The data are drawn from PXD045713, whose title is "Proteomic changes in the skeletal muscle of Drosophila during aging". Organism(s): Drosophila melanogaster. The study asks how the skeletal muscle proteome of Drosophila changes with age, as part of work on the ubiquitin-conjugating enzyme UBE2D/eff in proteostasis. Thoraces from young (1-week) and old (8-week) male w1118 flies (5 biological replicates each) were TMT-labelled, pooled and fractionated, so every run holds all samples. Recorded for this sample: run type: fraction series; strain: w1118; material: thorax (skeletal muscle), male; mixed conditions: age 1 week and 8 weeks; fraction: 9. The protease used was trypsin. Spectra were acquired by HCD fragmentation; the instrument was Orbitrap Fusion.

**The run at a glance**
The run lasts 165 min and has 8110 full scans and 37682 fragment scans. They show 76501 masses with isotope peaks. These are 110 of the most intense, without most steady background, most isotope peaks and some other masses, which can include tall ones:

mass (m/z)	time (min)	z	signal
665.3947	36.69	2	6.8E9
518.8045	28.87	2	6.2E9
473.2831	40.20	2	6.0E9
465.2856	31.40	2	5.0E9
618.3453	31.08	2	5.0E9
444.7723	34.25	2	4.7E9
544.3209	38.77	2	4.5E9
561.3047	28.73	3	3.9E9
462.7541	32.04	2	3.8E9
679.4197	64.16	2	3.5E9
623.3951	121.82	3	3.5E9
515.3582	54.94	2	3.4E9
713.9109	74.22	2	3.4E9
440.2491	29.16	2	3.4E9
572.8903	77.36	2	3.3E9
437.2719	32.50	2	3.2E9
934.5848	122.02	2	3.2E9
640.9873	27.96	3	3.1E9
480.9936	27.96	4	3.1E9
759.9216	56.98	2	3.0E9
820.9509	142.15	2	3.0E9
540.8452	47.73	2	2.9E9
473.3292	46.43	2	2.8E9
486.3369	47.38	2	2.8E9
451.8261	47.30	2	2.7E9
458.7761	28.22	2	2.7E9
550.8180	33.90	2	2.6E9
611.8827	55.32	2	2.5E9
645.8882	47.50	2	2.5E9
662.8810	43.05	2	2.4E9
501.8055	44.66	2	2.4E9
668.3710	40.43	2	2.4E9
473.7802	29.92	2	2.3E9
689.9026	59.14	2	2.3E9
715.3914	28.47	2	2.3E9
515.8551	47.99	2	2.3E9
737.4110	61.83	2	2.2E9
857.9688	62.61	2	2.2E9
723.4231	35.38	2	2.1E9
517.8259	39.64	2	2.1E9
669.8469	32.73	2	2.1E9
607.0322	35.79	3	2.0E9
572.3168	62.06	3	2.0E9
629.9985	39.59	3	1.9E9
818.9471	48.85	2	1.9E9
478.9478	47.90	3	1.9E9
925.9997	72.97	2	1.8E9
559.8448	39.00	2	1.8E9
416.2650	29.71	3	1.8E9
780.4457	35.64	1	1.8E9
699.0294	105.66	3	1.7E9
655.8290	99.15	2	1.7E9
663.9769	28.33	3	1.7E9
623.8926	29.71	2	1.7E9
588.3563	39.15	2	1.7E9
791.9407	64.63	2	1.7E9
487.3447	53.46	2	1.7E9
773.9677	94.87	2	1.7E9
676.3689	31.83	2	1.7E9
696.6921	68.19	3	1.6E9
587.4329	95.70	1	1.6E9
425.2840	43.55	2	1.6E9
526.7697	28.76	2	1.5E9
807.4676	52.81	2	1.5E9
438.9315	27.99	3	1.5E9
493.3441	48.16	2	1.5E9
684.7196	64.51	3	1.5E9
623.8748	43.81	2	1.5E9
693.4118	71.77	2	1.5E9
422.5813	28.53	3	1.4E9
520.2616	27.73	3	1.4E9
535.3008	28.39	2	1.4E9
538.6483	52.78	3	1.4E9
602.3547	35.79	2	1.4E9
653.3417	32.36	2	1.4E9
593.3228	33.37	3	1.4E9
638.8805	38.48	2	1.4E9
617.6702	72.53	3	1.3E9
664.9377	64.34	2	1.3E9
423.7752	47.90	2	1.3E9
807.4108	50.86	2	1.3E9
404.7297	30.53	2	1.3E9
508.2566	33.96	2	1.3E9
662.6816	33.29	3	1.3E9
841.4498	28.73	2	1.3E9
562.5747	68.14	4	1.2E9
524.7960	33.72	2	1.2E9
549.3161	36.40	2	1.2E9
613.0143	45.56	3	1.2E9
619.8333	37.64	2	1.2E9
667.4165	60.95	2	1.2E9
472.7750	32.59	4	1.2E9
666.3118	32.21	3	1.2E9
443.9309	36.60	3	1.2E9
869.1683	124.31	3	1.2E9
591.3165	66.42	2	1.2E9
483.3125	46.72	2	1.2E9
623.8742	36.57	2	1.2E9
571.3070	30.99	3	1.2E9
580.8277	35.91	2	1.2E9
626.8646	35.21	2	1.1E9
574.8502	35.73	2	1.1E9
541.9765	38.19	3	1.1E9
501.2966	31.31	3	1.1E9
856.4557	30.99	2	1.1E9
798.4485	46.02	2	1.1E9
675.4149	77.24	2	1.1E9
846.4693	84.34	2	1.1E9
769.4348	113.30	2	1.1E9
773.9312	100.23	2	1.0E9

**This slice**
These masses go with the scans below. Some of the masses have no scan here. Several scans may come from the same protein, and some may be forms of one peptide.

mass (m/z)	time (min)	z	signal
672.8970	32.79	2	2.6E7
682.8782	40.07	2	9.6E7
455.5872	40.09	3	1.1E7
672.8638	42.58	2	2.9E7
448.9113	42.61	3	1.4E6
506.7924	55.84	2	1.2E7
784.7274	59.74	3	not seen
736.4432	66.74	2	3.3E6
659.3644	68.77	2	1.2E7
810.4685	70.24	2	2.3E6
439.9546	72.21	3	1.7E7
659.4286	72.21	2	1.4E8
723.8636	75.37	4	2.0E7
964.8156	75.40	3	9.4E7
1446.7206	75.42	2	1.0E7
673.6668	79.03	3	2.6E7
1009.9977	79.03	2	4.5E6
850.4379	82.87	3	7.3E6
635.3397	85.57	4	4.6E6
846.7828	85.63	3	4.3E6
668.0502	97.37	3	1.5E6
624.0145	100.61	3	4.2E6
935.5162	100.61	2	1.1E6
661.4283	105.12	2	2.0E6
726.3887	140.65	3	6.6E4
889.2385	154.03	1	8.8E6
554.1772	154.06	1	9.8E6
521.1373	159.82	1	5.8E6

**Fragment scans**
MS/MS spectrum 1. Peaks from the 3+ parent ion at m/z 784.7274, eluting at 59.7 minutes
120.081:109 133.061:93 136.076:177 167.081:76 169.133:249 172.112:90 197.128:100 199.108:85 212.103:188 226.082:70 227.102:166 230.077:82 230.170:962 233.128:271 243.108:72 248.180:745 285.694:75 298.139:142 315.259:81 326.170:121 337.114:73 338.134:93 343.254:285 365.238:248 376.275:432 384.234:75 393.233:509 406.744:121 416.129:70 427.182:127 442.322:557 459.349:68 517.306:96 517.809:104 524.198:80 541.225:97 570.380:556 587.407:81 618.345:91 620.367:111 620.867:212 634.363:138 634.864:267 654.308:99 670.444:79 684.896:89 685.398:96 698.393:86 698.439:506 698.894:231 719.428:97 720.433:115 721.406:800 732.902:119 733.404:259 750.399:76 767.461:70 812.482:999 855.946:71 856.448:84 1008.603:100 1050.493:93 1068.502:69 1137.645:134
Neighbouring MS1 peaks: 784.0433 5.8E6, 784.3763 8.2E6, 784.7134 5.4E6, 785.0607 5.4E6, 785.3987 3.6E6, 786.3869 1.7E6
Proposed sequence: (tmt)-LVQQNPVEPEAENLNSGGNN 90%
From: Integrin alpha-PS3 (scb, O44386)
Peaks accounted for: 812.482 b5, 230.170 tag ion, 442.322 b2, 570.380 b3, 698.439 b4, 343.254 b1, 298.139 int PEA, 1137.645 b8, 427.182 int EPEA, 326.170 int PVE, 1008.603 b7, 654.308 int PEAENL, 541.225 int PEAEN, 133.061 y1, 230.077 y2-NH3, 315.259 a1, 670.444 a4

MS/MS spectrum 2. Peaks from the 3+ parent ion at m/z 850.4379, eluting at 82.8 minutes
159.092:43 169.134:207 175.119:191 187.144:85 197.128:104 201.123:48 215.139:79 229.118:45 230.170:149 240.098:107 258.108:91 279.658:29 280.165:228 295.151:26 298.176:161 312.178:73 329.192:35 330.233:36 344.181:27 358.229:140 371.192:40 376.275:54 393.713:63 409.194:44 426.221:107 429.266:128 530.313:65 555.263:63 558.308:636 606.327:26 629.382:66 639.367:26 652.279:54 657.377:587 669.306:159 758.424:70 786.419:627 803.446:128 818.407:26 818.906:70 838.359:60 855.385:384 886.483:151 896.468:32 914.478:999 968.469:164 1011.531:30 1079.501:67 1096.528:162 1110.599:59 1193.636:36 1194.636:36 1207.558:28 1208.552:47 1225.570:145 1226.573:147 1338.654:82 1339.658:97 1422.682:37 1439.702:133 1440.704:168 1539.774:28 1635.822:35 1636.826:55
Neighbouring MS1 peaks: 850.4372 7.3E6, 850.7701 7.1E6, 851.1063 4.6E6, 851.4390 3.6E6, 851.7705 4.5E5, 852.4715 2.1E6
Proposed sequence: (tmt)-QAEVEQPVTLEQIWNENHR 99%
From: 2-(3-amino-3-carboxypropyl)histidine synthase subunit 2 (Dph2, Q9VFE9)
Peaks accounted for: 914.478 b6, 558.308 b3, 786.419 b5, 657.377 b4, 855.385 y6, 280.165 int PVT-H2O, 169.134 int PV-CO, 175.119 y1, 1440.704 y11 13C, 968.469 y7, 1096.528 y8, 298.176 int PVT, 669.306 y5, 886.483 a6, 230.170 tag ion, 1226.573 y9 13C, 1225.570 y9, 358.229 b1, 1439.702 y11, 429.266 b2, 426.221 y3, 240.098 int EQ-H2O, 197.128 int PV, 1339.658 y10 13C, 258.108 int EQ, 187.144 int TL-CO, 1338.654 y10, 215.139 int TL, 312.178 y2, 758.424 a5, 1079.501 y8-NH3, 629.382 a4, 530.313 a3, 555.263 y4, 838.359 y6-NH3, 1110.599 b8, 1636.826 y13 13C, 652.279 y5-NH3, 201.123 int VT, 1208.552 y9-NH3, 229.118 int EV, 409.194 y3-NH3, 159.092 imm(W), 371.192 int LEQ, 1422.682 y11-NH3, 1194.636 b9-H2O 13C, 330.233 a1, 1193.636 b9-H2O, 1635.822 y13, 896.468 b6-H2O, 1011.531 b7, 1207.558 y9-H2O, 344.181 int TLE, 639.367 b4-H2O, 295.151 y2-NH3

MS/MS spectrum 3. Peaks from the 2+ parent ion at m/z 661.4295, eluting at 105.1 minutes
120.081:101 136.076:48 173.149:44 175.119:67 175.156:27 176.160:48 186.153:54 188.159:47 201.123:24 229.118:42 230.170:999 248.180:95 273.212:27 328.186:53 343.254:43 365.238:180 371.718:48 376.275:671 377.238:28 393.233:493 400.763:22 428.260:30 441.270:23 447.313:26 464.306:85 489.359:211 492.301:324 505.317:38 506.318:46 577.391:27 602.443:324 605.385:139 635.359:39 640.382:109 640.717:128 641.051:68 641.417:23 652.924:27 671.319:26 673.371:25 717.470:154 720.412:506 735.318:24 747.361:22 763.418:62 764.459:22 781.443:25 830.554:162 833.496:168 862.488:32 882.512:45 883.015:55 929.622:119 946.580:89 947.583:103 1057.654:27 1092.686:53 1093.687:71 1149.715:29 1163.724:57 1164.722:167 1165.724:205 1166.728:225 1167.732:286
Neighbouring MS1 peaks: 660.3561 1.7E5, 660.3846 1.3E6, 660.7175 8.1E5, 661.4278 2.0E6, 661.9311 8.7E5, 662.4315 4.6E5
Proposed sequence: (tmt)-YVLDIIK(tmt) 99%
From: non-specific serine/threonine protein kinase (Dmel\CG8565, Q9VXN5)
Peaks accounted for: 230.170 tag ion, 376.275 y1, 720.412 b4, 393.233 b1, 492.301 b2, 602.443 y3, 489.359 y2, 365.238 a1, 833.496 b5, 830.554 y5, 717.470 y4, 605.385 b3, 929.622 y6, 947.583 b6 13C, 946.580 b6, 464.306 a2, 328.186 int VLD, 136.076 imm(Y), 229.118 int LD, 577.391 a3, 201.123 int LD-CO, 441.270 int VLDI

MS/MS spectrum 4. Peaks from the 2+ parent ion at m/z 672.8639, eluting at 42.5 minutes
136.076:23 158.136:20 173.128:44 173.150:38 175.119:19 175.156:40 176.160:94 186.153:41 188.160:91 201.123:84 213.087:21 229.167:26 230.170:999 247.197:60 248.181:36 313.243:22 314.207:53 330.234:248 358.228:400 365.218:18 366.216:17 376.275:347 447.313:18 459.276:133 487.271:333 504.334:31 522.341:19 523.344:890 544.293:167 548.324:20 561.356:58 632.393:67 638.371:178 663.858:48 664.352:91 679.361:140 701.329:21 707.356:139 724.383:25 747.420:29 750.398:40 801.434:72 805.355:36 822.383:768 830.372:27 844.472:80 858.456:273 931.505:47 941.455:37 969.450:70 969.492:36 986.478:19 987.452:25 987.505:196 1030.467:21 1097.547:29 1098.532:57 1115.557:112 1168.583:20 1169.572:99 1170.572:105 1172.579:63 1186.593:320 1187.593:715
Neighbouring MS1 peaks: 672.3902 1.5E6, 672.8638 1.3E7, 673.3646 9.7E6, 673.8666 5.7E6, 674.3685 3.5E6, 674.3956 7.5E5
Proposed sequence: (tmt)-QEGYDFK(tmt) 99%
From: Jak pathway signal transduction adaptor molecule (Stam, Q9XTL2)
Peaks accounted for: 230.170 tag ion, 523.344 y2, 822.383 b5, 358.228 b1, 376.275 y1, 487.271 b2, 858.456 y5, 330.234 a1, 987.505 y6, 638.371 y3, 544.293 b3, 679.361 a4, 707.356 b4, 459.276 a2, 664.352 p-NH3^2, 801.434 y4, 969.450 b6, 663.858 p-H2O^2, 941.455 a6, 805.355 b5-NH3, 969.492 y6-H2O, 136.076 imm(Y)

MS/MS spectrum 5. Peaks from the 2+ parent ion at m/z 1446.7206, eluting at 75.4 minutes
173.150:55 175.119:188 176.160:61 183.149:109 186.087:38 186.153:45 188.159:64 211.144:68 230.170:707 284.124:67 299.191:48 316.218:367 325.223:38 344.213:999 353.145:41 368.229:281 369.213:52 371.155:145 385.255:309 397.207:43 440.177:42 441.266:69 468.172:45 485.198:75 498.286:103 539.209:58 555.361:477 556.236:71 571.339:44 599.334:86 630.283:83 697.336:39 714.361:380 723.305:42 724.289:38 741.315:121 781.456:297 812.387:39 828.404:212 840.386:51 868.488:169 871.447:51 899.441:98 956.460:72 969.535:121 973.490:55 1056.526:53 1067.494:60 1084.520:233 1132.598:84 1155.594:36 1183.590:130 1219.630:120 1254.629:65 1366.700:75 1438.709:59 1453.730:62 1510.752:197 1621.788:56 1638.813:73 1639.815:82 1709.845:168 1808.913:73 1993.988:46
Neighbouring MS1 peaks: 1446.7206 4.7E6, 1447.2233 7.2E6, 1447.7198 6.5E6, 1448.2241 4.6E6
Proposed sequence: (tmt)-NPGTDNAGQVAQGSFSYTSPEGIPIR 99%
From: Cuticular protein 49Aa (Cpr49Aa, A8DRW0)
Peaks accounted for: 344.213 b1, 230.170 tag ion, 555.361 y5, 714.361 b5, 316.218 a1, 385.255 y3, 781.456 y7, 368.229 y3-NH3, 1084.520 b9, 828.404 b6, 1510.752 y14, 175.119 y1, 868.488 y8, 1709.845 y16, 371.155 int PGTD, 1183.590 b10, 969.535 y9, 1219.630 y11, 183.149 int IP-CO, 498.286 b3, 899.441 b7, 599.334 b4, 1132.598 y10, 1639.815 y15 13C, 485.198 int PGTDN, 1366.700 y12, 1808.913 y17, 1638.813 y15, 956.460 b8, 556.236 int PGTDNA, 441.266 b2, 211.144 int IP, 284.124 int PEG, 1254.629 b11, 1453.730 y13, 1067.494 b9-NH3, 1621.788 y15-NH3, 1056.526 a9, 871.447 a7, 1993.988 y19, 571.339 a4, 397.207 int PEGI, 697.336 b5-NH3, 186.087 int NA, 1155.594 a10

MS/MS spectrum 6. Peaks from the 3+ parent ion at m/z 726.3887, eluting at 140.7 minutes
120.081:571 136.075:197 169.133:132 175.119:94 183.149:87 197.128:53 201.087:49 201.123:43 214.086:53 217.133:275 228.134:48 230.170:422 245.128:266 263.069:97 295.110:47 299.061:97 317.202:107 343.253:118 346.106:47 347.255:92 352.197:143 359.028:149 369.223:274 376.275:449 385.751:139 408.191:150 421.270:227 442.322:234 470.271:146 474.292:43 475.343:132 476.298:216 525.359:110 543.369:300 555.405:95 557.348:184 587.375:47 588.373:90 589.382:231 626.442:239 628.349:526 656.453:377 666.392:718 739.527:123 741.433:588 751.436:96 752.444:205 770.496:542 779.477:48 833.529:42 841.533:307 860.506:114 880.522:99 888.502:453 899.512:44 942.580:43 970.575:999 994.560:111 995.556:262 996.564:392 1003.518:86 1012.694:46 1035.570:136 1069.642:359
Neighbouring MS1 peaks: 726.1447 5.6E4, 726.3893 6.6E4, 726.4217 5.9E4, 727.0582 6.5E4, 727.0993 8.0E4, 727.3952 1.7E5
Proposed sequence: (tmt)-SPVDLFFM(ox)DTLPVTPPR 99%
From: DNA-directed RNA polymerase I subunit RPA1 (RpI1, P91875)
Peaks accounted for: 666.392 y6, 741.433 b5, 120.081 imm(F), 628.349 b4, 888.502 b6, 230.170 tag ion, 369.223 y3, 995.556 y9, 470.271 y4, 352.197 y3-NH3, 1035.570 b7, 860.506 a6, 317.202 b1, 880.522 y8, 175.119 y1, 779.477 y7
Further peaks fit a co-eluting peptide: (tmt)-VLLAIADSYEFDQLPVR, 3+, precursor 726.74. Ions: 442.322 b2, 555.405 b3, 626.442 b4, 739.527 b5, 1003.518 y8

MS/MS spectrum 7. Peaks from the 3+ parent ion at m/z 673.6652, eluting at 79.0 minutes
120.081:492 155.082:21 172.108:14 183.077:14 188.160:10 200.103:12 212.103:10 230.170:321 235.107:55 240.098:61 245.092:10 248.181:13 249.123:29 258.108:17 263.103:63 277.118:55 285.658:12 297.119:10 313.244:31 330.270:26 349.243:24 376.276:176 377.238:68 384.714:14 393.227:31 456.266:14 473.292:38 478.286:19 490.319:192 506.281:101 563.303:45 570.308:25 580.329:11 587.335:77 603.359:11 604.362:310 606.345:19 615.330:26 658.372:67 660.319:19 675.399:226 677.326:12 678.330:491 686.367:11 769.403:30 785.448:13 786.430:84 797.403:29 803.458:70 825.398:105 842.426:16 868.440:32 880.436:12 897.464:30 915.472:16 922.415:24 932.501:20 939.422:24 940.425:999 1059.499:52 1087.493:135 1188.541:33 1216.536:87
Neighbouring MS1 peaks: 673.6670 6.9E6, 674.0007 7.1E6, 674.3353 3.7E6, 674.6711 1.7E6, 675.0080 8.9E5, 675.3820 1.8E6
Proposed sequence: (tmt)-FEGDFDFEQANNK(tmt) 99%
From: Trailer hitch, isoform H (tral, M9PF20)
Peaks accounted for: 940.425 b6, 120.081 imm(F), 678.330 b4, 230.170 tag ion, 604.362 y3, 675.399 y4, 490.319 y2, 376.276 y1, 1087.493 b7, 825.398 b5, 506.281 b2, 1216.536 b8, 786.430 y5-NH3, 587.335 y3-NH3, 803.458 y5, 377.238 b1, 658.372 y4-NH3, 263.103 int DF, 240.098 int EQ-H2O, 277.118 int FE, 235.107 int DF-CO, 1059.499 a7, 563.303 b3, 473.292 y2-NH3, 1188.541 a8, 249.123 int FE-CO, 797.403 a5, 349.243 a1, 922.415 b6-H2O, 932.501 y6, 478.286 a2, 660.319 b4-H2O, 258.108 int EQ, 915.472 y6-NH3, 172.108 int QA-CO, 200.103 int QA

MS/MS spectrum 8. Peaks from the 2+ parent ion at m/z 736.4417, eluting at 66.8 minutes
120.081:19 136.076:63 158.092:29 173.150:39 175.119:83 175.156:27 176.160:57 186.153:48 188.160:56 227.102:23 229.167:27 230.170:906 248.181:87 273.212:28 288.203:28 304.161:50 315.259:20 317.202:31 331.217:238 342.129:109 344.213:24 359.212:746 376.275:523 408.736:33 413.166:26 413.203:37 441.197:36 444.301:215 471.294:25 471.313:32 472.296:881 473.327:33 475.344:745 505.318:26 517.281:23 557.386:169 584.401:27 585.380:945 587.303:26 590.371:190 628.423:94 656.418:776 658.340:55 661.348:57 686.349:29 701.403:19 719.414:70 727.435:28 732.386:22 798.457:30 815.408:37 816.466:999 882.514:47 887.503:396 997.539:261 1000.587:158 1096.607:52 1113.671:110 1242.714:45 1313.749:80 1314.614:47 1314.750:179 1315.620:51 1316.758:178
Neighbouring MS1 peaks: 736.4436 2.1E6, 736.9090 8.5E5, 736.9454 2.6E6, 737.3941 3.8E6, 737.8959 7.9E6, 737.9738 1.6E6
Proposed sequence: (tmt)-ELLAPEDVK(tmt) 99%
From: 2-(3-amino-3-carboxypropyl)histidine synthase subunit 2 (Dph2, Q9VFE9)
Peaks accounted for: 816.466 y5, 585.380 b3, 230.170 tag ion, 472.296 b2, 656.418 b4, 359.212 b1, 475.344 y2, 376.275 y1, 887.503 y6, 997.539 b7, 331.217 a1, 444.301 a2, 590.371 y3, 557.386 a3, 1000.587 y7, 1113.671 y8, 342.129 int PED, 628.423 a4, 719.414 y4, 1096.607 b8, 882.514 b6, 441.197 int PEDV, 408.736 y5^2, 798.457 y5-H2O, 727.435 p-H2O^2, 413.166 int APED, 227.102 int PE, 701.403 y4-H2O

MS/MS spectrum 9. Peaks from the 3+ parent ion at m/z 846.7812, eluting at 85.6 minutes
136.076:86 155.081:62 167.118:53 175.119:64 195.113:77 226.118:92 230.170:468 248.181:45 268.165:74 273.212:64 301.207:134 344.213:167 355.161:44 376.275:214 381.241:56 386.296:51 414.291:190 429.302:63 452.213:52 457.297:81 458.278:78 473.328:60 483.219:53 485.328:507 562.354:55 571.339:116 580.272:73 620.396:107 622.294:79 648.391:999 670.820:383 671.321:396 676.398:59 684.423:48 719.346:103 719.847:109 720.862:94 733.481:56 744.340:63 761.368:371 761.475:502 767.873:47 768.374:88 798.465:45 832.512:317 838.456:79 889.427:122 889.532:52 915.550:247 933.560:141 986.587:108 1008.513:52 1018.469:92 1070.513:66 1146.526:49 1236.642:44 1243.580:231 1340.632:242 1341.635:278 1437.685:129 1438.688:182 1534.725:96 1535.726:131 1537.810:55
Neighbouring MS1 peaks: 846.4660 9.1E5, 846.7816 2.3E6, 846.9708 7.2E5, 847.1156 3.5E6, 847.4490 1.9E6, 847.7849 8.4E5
Proposed sequence: (tmt)-ALAYLATAPPPPQEQPGGFNNR 99%
From: Cuticular protein 49Aa (Cpr49Aa, A8DRW0)
Peaks accounted for: 648.391 b4, 485.328 b3, 761.475 b5, 230.170 tag ion, 671.321 y12^2 13C, 670.820 y12^2, 761.368 y7, 832.512 b6, 1341.635 y12 13C, 915.550 b7-H2O, 1340.632 y12, 1243.580 y11, 414.291 b2, 1438.688 y13 13C, 933.560 b7, 301.207 b1, 1535.726 y14 13C, 1437.685 y13, 889.427 y8, 719.847 y13^2 13C, 986.587 b8-H2O, 620.396 a4, 719.346 y13^2, 1534.725 y14, 226.118 int PQ, 1018.469 y9, 136.076 imm(Y), 622.294 y11^2, 195.113 int PP, 580.272 int PPQEQ, 175.119 y1, 273.212 a1, 744.340 y7-NH3, 155.081 int PG, 733.481 a5, 483.219 int PQEQ, 167.118 int PP-CO, 452.213 int PPQE, 386.296 a2, 1146.526 y10, 767.873 y14^2, 355.161 int PQE
Further peaks fit a co-eluting peptide: (tmt)-NINLNSMNWK(tmt), 2+, precursor 846.47. Ions: 376.275 y1, 457.297 b2, 562.354 y2, 571.339 b3, 676.398 y3, 684.423 b4, 798.465 b5, 1008.513 y6

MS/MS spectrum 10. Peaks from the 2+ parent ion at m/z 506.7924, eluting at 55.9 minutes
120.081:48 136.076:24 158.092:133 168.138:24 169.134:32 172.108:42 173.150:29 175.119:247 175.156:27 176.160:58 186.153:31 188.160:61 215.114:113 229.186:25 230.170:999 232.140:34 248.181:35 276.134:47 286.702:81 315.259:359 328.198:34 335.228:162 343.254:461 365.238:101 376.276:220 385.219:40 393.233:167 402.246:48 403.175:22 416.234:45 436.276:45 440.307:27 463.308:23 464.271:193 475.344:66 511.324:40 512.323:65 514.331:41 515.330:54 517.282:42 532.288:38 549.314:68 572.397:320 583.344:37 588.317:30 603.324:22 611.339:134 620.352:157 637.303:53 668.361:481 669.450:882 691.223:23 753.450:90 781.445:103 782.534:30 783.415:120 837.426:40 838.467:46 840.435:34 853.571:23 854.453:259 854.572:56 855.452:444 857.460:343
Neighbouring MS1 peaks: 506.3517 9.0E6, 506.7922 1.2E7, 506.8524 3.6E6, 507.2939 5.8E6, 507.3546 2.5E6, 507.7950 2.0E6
Proposed sequence: (tmt)-YAFGLGR 99%
From: Allatostatin-A (AstA, Q9VC44)
Peaks accounted for: 230.170 tag ion, 668.361 b4, 175.119 y1, 464.271 b2, 393.233 b1, 620.352 y6, 611.339 b3, 158.092 y1-NH3, 215.114 y2-NH3, 781.445 b5, 365.238 a1, 753.450 a5, 549.314 y5, 120.081 imm(F), 402.246 y4, 276.134 int AFG, 838.467 b6, 436.276 a2, 385.219 y4-NH3, 532.288 y5-NH3, 583.344 a3, 232.140 y2, 328.198 y3-NH3, 136.076 imm(Y), 603.324 y6-NH3

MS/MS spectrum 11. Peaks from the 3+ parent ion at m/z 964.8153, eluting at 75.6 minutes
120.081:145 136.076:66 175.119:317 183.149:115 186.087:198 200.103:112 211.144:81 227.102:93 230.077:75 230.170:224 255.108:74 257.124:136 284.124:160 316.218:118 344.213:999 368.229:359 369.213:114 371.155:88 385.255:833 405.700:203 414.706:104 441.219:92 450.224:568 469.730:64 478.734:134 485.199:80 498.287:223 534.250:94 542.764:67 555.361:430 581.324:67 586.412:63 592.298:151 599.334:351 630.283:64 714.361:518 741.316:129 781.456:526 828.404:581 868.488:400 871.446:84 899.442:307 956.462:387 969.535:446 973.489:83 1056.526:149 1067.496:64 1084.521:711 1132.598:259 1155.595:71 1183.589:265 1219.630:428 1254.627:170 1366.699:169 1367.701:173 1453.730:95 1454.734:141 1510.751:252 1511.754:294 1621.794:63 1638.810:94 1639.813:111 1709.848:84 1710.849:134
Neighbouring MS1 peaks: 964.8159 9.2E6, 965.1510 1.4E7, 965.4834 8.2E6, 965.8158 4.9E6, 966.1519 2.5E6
The same neutral mass as scan 5, at another charge and at about the same time. Recurring here: scan 5's y9, y10, y11, y12, y13, y14, y15 and y16.
Proposed sequence: (tmt)-NPGTDNAGQVAQGSFSYTSPEGIPIR 99%
From: Cuticular protein 49Aa (Cpr49Aa, A8DRW0)
Peaks accounted for: 344.213 b1, 385.255 y3, 1084.521 b9, 828.404 b6, 781.456 y7, 714.361 b5, 969.535 y9, 555.361 y5, 1219.630 y11, 868.488 y8, 956.462 b8, 368.229 y3-NH3, 599.334 b4, 175.119 y1, 899.442 b7, 1511.754 y14 13C, 1183.589 b10, 1132.598 y10, 1510.751 y14, 230.170 tag ion, 498.287 b3, 186.087 int NA, 1367.701 y12 13C, 1254.627 b11, 1366.699 y12, 284.124 int PEG, 1056.526 a9, 120.081 imm(F), 1454.734 y13 13C, 257.124 int AGQ, 1710.849 y16 13C, 316.218 a1, 183.149 int IP-CO, 200.103 int AQ, 1639.813 y15 13C, 1453.730 y13, 1638.810 y15, 227.102 int PE, 371.155 int PGTD, 871.446 a7, 1709.848 y16, 211.144 int IP, 485.199 int PGTDN, 230.077 int DN, 1155.595 a10, 581.324 b4-H2O, 136.076 imm(Y), 1067.496 b9-NH3, 1621.794 y15-NH3

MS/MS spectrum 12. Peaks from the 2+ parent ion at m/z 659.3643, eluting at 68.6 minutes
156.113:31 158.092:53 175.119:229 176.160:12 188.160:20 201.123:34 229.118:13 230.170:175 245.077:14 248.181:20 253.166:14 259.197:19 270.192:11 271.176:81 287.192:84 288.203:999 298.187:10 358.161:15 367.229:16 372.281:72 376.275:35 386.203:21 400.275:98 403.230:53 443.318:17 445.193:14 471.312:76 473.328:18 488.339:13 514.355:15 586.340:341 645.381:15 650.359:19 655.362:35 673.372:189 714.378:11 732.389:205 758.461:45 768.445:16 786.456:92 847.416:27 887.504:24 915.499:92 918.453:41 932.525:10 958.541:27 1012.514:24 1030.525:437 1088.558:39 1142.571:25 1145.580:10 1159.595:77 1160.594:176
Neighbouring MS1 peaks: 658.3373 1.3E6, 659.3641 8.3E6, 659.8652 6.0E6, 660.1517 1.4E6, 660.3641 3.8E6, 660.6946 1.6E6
Proposed sequence: (tmt)-GLADSLEDLR 99%
From: LD34147p (Dmel\CG5080, Q7K3E2)
Peaks accounted for: 288.203 y2, 1030.525 b8, 586.340 b4, 175.119 y1, 732.389 y6, 673.372 b5, 230.170 tag ion, 400.275 b2, 915.499 b7, 786.456 b6, 287.192 b1, 271.176 y2-NH3, 471.312 b3, 372.281 a2, 158.092 y1-NH3, 403.230 y3, 758.461 a6, 918.453 y8, 655.362 b5-H2O, 201.123 int SL, 847.416 y7, 887.504 a7, 1012.514 b8-H2O, 386.203 y3-NH3, 259.197 a1, 650.359 p-H2O^2, 443.318 a3, 768.445 b6-H2O, 645.381 a5, 358.161 int LED, 245.077 int ED, 445.193 int DSLE, 229.118 int DL, 714.378 y6-H2O, 270.192 y2-H2O

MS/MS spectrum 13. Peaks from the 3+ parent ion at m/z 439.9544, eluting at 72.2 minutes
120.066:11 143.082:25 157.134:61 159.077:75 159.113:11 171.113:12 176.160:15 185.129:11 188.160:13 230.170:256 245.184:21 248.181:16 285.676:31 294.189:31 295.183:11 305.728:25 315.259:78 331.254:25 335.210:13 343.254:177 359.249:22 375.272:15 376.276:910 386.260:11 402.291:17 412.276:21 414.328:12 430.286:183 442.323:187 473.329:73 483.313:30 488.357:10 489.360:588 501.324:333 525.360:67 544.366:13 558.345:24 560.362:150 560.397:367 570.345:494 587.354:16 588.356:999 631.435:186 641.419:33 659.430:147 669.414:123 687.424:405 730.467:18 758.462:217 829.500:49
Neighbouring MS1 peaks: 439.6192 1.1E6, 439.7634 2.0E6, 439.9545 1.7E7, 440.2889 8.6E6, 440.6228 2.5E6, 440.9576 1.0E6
Proposed sequence: (tmt)-LSASVAALK(tmt) 99%
From: LD34147p (Dmel\CG5080, Q7K3E2)
Peaks accounted for: 588.356 b4, 376.276 y1, 489.360 y2, 570.345 b4-H2O, 687.424 b5, 560.397 y3, 501.324 b3, 230.170 tag ion, 758.462 b6, 631.435 y4, 430.286 b2, 343.254 b1, 560.362 a4, 659.430 p^2, 669.414 b5-H2O, 315.259 a1, 159.077 int SA, 473.329 a3, 157.134 int AL-CO, 829.500 b7, 483.313 b3-H2O, 143.082 int AA, 359.249 y1-NH3, 245.184 y2^2, 412.276 b2-H2O, 730.467 a6, 402.291 a2, 171.113 int VA, 185.129 int AL

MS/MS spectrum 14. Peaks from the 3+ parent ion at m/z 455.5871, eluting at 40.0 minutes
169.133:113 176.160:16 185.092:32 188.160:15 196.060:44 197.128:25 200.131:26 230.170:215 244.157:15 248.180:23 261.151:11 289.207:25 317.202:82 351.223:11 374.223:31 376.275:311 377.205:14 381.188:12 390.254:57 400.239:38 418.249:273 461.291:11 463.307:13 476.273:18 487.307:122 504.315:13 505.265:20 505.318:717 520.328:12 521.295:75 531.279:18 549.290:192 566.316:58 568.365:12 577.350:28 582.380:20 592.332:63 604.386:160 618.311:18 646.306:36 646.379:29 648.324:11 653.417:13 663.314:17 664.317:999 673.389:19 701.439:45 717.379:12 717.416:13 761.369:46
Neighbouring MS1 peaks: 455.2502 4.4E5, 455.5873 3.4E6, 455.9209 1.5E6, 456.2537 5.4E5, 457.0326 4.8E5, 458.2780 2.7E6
Proposed sequence: (tmt)-STMDPVEK(tmt) 99%
From: Heat shock 70 kDa protein cognate 4 (Hsc70-4, P11147)
Peaks accounted for: 664.317 b4, 505.318 y2, 376.275 y1, 418.249 b2, 230.170 tag ion, 549.290 b3, 604.386 y3, 487.307 y2-H2O, 169.133 int PV-CO, 317.202 b1, 521.295 a3, 390.254 a2, 761.369 b5, 701.439 y4, 400.239 b2-H2O, 646.306 b4-H2O, 289.207 a1, 197.128 int PV, 531.279 b3-H2O, 244.157 y2-H2O^2, 351.223 y4^2

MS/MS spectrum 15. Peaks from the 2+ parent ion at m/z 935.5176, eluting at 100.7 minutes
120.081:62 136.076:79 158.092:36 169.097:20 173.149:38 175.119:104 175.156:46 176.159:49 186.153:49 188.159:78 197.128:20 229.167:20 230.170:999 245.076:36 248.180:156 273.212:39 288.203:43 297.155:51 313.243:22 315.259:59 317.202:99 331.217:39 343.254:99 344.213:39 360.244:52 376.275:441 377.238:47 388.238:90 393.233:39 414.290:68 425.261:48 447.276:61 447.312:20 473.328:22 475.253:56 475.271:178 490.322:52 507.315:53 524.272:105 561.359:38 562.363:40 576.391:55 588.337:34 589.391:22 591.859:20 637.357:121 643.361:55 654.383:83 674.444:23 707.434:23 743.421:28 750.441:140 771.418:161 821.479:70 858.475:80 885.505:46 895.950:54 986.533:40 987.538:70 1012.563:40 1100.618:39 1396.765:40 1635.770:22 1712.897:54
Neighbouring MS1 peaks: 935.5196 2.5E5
Proposed sequence: (tmt)-SASPAQIQGFFMK(tmt) 99%
From: Mitochondrial chaperone BCS1 (CG4908, Q1EHJ2)
Peaks accounted for: 230.170 tag ion, 376.275 y1, 475.271 b3, 771.418 b6, 637.357 y3-NH3, 317.202 b1, 388.238 b2, 654.383 y3, 858.475 y5, 120.081 imm(F), 447.276 a3, 643.361 b5, 507.315 y2, 360.244 a2, 297.155 int PAQ, 986.533 y6, 1012.563 b8, 743.421 a6

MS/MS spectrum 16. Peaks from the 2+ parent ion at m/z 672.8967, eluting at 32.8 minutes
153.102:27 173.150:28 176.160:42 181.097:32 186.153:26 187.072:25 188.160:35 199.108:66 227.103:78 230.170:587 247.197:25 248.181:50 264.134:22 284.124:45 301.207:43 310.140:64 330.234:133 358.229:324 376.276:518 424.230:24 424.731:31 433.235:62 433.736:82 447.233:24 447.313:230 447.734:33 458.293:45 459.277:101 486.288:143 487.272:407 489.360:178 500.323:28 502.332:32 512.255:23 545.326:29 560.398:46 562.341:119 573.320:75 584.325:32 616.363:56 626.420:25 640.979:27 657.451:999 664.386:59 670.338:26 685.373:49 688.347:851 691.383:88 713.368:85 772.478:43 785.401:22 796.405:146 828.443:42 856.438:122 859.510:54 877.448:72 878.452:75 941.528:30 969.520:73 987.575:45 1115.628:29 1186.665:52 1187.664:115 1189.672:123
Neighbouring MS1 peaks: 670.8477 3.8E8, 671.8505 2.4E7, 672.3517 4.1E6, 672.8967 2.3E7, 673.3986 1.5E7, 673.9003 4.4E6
Proposed sequence: (tmt)-QQSDPAIK(tmt) 99%
From: Cystathionine beta-synthase (Cbs, Q9VRD9)
Peaks accounted for: 657.451 y4, 688.347 b4, 230.170 tag ion, 376.276 y1, 358.229 b1, 489.360 y2, 486.288 b2, 330.234 a1, 856.438 b6, 573.320 b3, 969.520 b7, 664.386 p-NH3^2, 859.510 y6, 560.398 y3, 284.124 int DPA, 987.575 y7, 458.293 a2, 772.478 y5, 828.443 a6, 941.528 a7, 545.326 a3, 670.338 b4-H2O, 785.401 b5

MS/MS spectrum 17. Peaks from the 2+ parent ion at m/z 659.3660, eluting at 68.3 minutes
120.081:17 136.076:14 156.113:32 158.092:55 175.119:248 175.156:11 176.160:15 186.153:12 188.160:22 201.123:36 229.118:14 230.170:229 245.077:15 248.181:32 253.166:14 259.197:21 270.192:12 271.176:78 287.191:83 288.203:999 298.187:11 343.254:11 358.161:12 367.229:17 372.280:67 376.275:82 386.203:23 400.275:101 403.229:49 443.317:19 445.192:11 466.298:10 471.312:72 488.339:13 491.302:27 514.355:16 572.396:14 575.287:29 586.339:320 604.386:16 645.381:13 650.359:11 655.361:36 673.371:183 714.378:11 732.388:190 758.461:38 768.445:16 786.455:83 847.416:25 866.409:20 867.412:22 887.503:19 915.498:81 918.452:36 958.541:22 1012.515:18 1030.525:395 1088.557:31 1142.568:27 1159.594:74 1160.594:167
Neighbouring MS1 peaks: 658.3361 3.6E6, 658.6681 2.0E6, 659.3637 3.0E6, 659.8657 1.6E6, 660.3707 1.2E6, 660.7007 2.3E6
The same precursor as scan 12 and at about the same time. The peaks in common include that scan's b7, b8, y1, y2, y3, y6, y7 and y8.
Proposed sequence: (tmt)-GLADSLEDLR 99%
From: LD34147p (Dmel\CG5080, Q7K3E2)
Peaks accounted for: 288.203 y2, 1030.525 b8, 586.339 b4, 175.119 y1, 230.170 tag ion, 732.388 y6, 673.371 b5, 400.275 b2, 786.455 b6, 287.191 b1, 915.498 b7, 271.176 y2-NH3, 471.312 b3, 372.280 a2, 158.092 y1-NH3, 403.229 y3, 758.461 a6, 201.123 int SL, 918.452 y8, 655.361 b5-H2O, 847.416 y7, 386.203 y3-NH3, 259.197 a1, 443.317 a3, 887.503 a7, 1012.515 b8-H2O, 768.445 b6-H2O, 245.077 int ED, 229.118 int DL, 645.381 a5, 270.192 y2-H2O, 358.161 int LED, 445.192 int DSLE, 714.378 y6-H2O, 650.359 p-H2O^2

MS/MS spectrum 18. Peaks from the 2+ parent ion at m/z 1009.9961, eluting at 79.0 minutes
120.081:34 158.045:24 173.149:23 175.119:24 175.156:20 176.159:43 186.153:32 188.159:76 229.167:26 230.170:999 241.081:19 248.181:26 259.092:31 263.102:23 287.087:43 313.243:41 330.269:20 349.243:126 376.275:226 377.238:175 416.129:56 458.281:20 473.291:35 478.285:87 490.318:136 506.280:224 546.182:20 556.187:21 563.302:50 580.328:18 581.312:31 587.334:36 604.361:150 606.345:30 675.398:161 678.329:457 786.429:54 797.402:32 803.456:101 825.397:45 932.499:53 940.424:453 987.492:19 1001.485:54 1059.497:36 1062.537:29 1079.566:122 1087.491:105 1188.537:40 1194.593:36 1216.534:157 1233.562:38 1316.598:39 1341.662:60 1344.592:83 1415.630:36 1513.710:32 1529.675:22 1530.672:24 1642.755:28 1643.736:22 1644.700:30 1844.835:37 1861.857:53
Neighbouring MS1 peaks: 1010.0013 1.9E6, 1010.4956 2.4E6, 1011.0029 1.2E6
Same neutral mass as scan 7, in a different charge state and at about the same time. Shared peaks include that scan's b7, b8, y1, y2, y3, y4, y5 and y6.
Proposed sequence: (tmt)-FEGDFDFEQANNK(tmt) 99%
From: Trailer hitch, isoform H (tral, M9PF20)
Peaks accounted for: 230.170 tag ion, 678.329 b4, 940.424 b6, 376.275 y1, 506.280 b2, 377.238 b1, 675.398 y4, 1216.534 b8, 604.361 y3, 490.318 y2, 349.243 a1, 1079.566 y7, 1087.491 b7, 803.456 y5, 478.285 a2, 1344.592 b9, 1341.662 y9, 786.429 y5-NH3, 1001.485 p-NH3^2, 932.499 y6, 563.302 b3, 825.397 b5, 1188.537 a8, 1316.598 a9, 1194.593 y8, 1059.497 a7, 1415.630 b10, 587.334 y3-NH3, 473.291 y2-NH3, 120.081 imm(F), 797.402 a5, 1513.710 y11, 1062.537 y7-NH3, 1642.755 y12, 1530.672 b11 13C, 263.102 int DF, 1529.675 b11

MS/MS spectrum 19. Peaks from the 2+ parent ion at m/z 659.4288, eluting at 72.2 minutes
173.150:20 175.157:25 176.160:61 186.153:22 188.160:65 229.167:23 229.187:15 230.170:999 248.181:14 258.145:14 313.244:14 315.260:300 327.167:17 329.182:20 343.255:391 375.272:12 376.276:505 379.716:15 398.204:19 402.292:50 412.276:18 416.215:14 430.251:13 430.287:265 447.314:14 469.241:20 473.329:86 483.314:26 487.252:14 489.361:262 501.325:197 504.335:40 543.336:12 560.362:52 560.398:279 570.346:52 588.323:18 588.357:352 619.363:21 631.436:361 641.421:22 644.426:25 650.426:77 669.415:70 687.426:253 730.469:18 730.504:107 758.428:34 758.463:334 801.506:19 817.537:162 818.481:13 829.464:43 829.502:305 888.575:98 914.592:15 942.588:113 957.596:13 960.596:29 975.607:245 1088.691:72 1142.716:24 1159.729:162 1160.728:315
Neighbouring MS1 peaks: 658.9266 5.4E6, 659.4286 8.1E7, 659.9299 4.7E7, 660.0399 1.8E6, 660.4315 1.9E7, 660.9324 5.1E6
The same neutral mass as scan 13, at another charge and at about the same time. Recurring here: scan 13's b4, b5, b6, b7, y1, y2, y3 and y4.
Proposed sequence: (tmt)-LSASVAALK(tmt) 99%
From: LD34147p (Dmel\CG5080, Q7K3E2)
Peaks accounted for: 230.170 tag ion, 376.276 y1, 343.255 b1, 631.436 y4, 588.357 b4, 758.463 b6, 829.502 b7, 315.260 a1, 560.398 y3, 430.287 b2, 489.361 y2, 687.426 b5, 975.607 y8, 501.325 b3, 817.537 y6, 942.588 b8, 730.504 y5, 888.575 y7, 473.329 a3, 650.426 p-H2O^2, 669.415 b5-H2O, 560.362 a4, 570.346 b4-H2O, 402.292 a2, 483.314 b3-H2O, 329.182 int ASVA, 801.506 a7, 730.469 a6, 412.276 b2-H2O, 914.592 a8, 258.145 int ASV, 957.596 y8-H2O

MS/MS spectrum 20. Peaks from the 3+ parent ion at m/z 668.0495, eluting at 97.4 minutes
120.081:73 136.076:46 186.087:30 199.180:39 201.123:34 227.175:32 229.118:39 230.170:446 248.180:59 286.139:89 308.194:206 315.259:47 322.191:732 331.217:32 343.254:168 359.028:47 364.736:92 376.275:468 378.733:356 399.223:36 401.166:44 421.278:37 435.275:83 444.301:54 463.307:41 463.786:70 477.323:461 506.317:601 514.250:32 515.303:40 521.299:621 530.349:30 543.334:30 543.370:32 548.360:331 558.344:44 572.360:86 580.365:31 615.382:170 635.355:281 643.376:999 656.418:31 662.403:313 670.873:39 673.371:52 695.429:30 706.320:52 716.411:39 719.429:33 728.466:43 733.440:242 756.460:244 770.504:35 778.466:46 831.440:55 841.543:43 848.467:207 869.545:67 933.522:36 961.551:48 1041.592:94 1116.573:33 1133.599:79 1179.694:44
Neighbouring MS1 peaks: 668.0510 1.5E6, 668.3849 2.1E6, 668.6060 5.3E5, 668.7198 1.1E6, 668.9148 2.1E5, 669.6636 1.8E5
Proposed sequence: (tmt)-LYHLLGDLDANATK(tmt) 99%
From: Precocious dissociation of sisters 5, isoform A (pds5, A1Z8S6)
Peaks accounted for: 643.376 b3, 322.191 b3^2, 521.299 b7^2, 506.317 b2, 376.275 y1, 477.323 y2, 230.170 tag ion, 378.733 b4^2, 548.360 y3, 662.403 y4, 635.355 b9^2, 756.460 b4, 733.440 y5, 848.467 y6, 615.382 a3, 343.254 b1, 1041.592 b7, 286.139 int LGD, 435.275 b5^2, 1133.599 y9, 463.786 b6^2, 869.545 b5, 831.440 y6-NH3, 961.551 y7, 315.259 a1, 136.076 imm(Y), 401.166 int GDLD, 841.543 a5, 728.466 a4, 716.411 y5-NH3, 229.118 int DL, 199.180 int LL-CO, 670.873 b10^2, 399.223 int LLGD, 201.123 int DL-CO, 1116.573 y9-NH3, 227.175 int LL, 530.349 y3-H2O, 186.087 int AN

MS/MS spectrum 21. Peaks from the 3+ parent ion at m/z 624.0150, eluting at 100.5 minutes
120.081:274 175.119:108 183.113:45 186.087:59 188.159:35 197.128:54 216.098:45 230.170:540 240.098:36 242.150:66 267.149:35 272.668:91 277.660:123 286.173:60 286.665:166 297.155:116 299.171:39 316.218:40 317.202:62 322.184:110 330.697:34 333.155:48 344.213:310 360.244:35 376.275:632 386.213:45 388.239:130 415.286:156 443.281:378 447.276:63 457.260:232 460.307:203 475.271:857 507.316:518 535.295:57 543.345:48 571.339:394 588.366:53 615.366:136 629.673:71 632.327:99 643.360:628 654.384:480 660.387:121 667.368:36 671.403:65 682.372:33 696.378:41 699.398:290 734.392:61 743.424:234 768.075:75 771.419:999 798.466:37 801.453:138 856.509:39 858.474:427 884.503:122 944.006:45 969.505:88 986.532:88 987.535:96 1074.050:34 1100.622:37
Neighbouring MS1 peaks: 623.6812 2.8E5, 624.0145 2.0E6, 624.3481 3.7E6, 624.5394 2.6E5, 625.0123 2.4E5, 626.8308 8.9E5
The same neutral mass as scan 15, in a different charge state and at about the same time. Recurring here: that scan's b3, b5, b6, y1, y2, y3, y5 and y6.
Proposed sequence: (tmt)-SASPAQIQGFFMK(tmt) 99%
From: Mitochondrial chaperone BCS1 (CG4908, Q1EHJ2)
Peaks accounted for: 771.419 b6, 475.271 b3, 376.275 y1, 643.360 b5, 230.170 tag ion, 507.316 y2, 654.384 y3, 858.474 y5, 120.081 imm(F), 743.424 a6, 457.260 b3-H2O, 801.453 y4, 615.366 a5, 388.239 b2, 884.503 b7, 297.155 int PAQ, 987.535 y6 13C, 986.532 y6, 969.505 y6-NH3, 242.150 int QI, 447.276 a3, 317.202 b1, 186.087 int QG, 333.155 int QGF, 299.171 int IQG, 856.509 a7, 360.244 a2

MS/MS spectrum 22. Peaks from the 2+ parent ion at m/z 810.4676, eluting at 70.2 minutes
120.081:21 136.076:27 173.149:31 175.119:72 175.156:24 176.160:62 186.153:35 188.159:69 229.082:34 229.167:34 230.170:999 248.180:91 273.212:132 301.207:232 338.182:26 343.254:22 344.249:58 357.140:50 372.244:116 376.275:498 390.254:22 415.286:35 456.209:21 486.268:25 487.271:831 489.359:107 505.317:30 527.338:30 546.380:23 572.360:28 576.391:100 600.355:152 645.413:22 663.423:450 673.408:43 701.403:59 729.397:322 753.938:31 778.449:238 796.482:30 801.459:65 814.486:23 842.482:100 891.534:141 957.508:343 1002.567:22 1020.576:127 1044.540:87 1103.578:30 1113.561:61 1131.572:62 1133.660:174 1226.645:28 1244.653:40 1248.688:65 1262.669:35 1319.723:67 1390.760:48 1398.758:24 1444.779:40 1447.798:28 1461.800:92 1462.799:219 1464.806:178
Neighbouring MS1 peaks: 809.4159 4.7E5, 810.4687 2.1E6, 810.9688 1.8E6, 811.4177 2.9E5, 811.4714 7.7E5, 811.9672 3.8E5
Proposed sequence: (tmt)-AADIELDSSLK(tmt) 99%
From: MIP05773p (CG5584, Q8IQS4)
Peaks accounted for: 230.170 tag ion, 487.271 b3, 376.275 y1, 663.423 y4, 957.508 b7, 729.397 b5, 778.449 y5, 301.207 b1, 1133.660 y8, 600.355 b4, 891.534 y6, 273.212 a1, 1020.576 y7, 372.244 b2, 489.359 y2, 842.482 b6, 576.391 y3, 1044.540 b8, 1319.723 y10, 1248.688 y9, 801.459 p-H2O^2, 1131.572 b9, 1113.561 b9-H2O, 701.403 a5, 344.249 a2, 1244.653 b10, 1103.578 a9, 1226.645 b10-H2O, 572.360 a4, 814.486 a6, 645.413 y4-H2O, 1002.567 y7-H2O

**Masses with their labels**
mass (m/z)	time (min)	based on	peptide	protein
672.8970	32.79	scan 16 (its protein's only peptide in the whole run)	(tmt)-QQSDPAIK(tmt)	Cbs (rests on one peptide)
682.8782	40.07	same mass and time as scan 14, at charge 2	(tmt)-STMDPVEK(tmt)	Hsc70-4
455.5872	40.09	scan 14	(tmt)-STMDPVEK(tmt)	Hsc70-4
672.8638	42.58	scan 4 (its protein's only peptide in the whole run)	(tmt)-QEGYDFK(tmt)	Stam (rests on one peptide)
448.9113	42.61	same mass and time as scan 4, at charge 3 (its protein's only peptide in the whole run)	(tmt)-QEGYDFK(tmt)	Stam (rests on one peptide)
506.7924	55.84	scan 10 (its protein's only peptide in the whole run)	(tmt)-YAFGLGR	AstA (rests on one peptide)
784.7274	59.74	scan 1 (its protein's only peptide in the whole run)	(tmt)-LVQQNPVEPEAENLNSGGNN	scb (rests on one peptide)
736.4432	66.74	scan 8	(tmt)-ELLAPEDVK(tmt)	Dph2
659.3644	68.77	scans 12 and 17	(tmt)-GLADSLEDLR	LD34147p (Q7K3E2)
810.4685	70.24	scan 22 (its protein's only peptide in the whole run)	(tmt)-AADIELDSSLK(tmt)	MIP05773p (Q8IQS4) (rests on one peptide)
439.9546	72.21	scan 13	(tmt)-LSASVAALK(tmt)	LD34147p (Q7K3E2)
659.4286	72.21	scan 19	(tmt)-LSASVAALK(tmt)	LD34147p (Q7K3E2)
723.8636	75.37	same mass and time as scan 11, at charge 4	(tmt)-NPGTDNAGQVAQGSFSYTSPEGIPIR	Cpr49Aa
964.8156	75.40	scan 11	(tmt)-NPGTDNAGQVAQGSFSYTSPEGIPIR	Cpr49Aa
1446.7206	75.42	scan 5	(tmt)-NPGTDNAGQVAQGSFSYTSPEGIPIR	Cpr49Aa
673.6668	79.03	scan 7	(tmt)-FEGDFDFEQANNK(tmt)	tral
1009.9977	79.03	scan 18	(tmt)-FEGDFDFEQANNK(tmt)	tral
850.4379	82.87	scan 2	(tmt)-QAEVEQPVTLEQIWNENHR	Dph2
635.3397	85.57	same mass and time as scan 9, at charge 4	(tmt)-ALAYLATAPPPPQEQPGGFNNR	Cpr49Aa
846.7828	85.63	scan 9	(tmt)-ALAYLATAPPPPQEQPGGFNNR	Cpr49Aa
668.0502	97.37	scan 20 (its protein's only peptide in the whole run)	(tmt)-LYHLLGDLDANATK(tmt)	pds5 (rests on one peptide)
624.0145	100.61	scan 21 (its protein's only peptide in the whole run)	(tmt)-SASPAQIQGFFMK(tmt)	Mitochondrial chaperone BCS1 (Q1EHJ2) (rests on one peptide)
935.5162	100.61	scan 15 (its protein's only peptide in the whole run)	(tmt)-SASPAQIQGFFMK(tmt)	Mitochondrial chaperone BCS1 (Q1EHJ2) (rests on one peptide)
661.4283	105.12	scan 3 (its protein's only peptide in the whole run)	(tmt)-YVLDIIK(tmt)	non-specific serine/threonine protein kinase (Q9VXN5) (rests on one peptide)
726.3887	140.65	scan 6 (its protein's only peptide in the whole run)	(tmt)-SPVDLFFM(ox)DTLPVTPPR	RpI1 (rests on one peptide)
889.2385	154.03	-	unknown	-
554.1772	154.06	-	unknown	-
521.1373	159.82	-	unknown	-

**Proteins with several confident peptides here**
- Scans 2 and 8: 2 peptides of 2-(3-amino-3-carboxypropyl)histidine synthase subunit 2 (Dph2, Q9VFE9). These scans cover residues 22-40 and 76-84 of its 469 residues.
- Scans 5, 9 and 11: 2 peptides of Cuticular protein 49Aa (Cpr49Aa, A8DRW0). These scans cover residues 66-91 and 121-142 of its 144 residues.
- Scans 12, 13, 17 and 19: 2 peptides of LD34147p (Dmel\CG5080, Q7K3E2). These scans cover residues 176-184 and 504-513 of its 554 residues.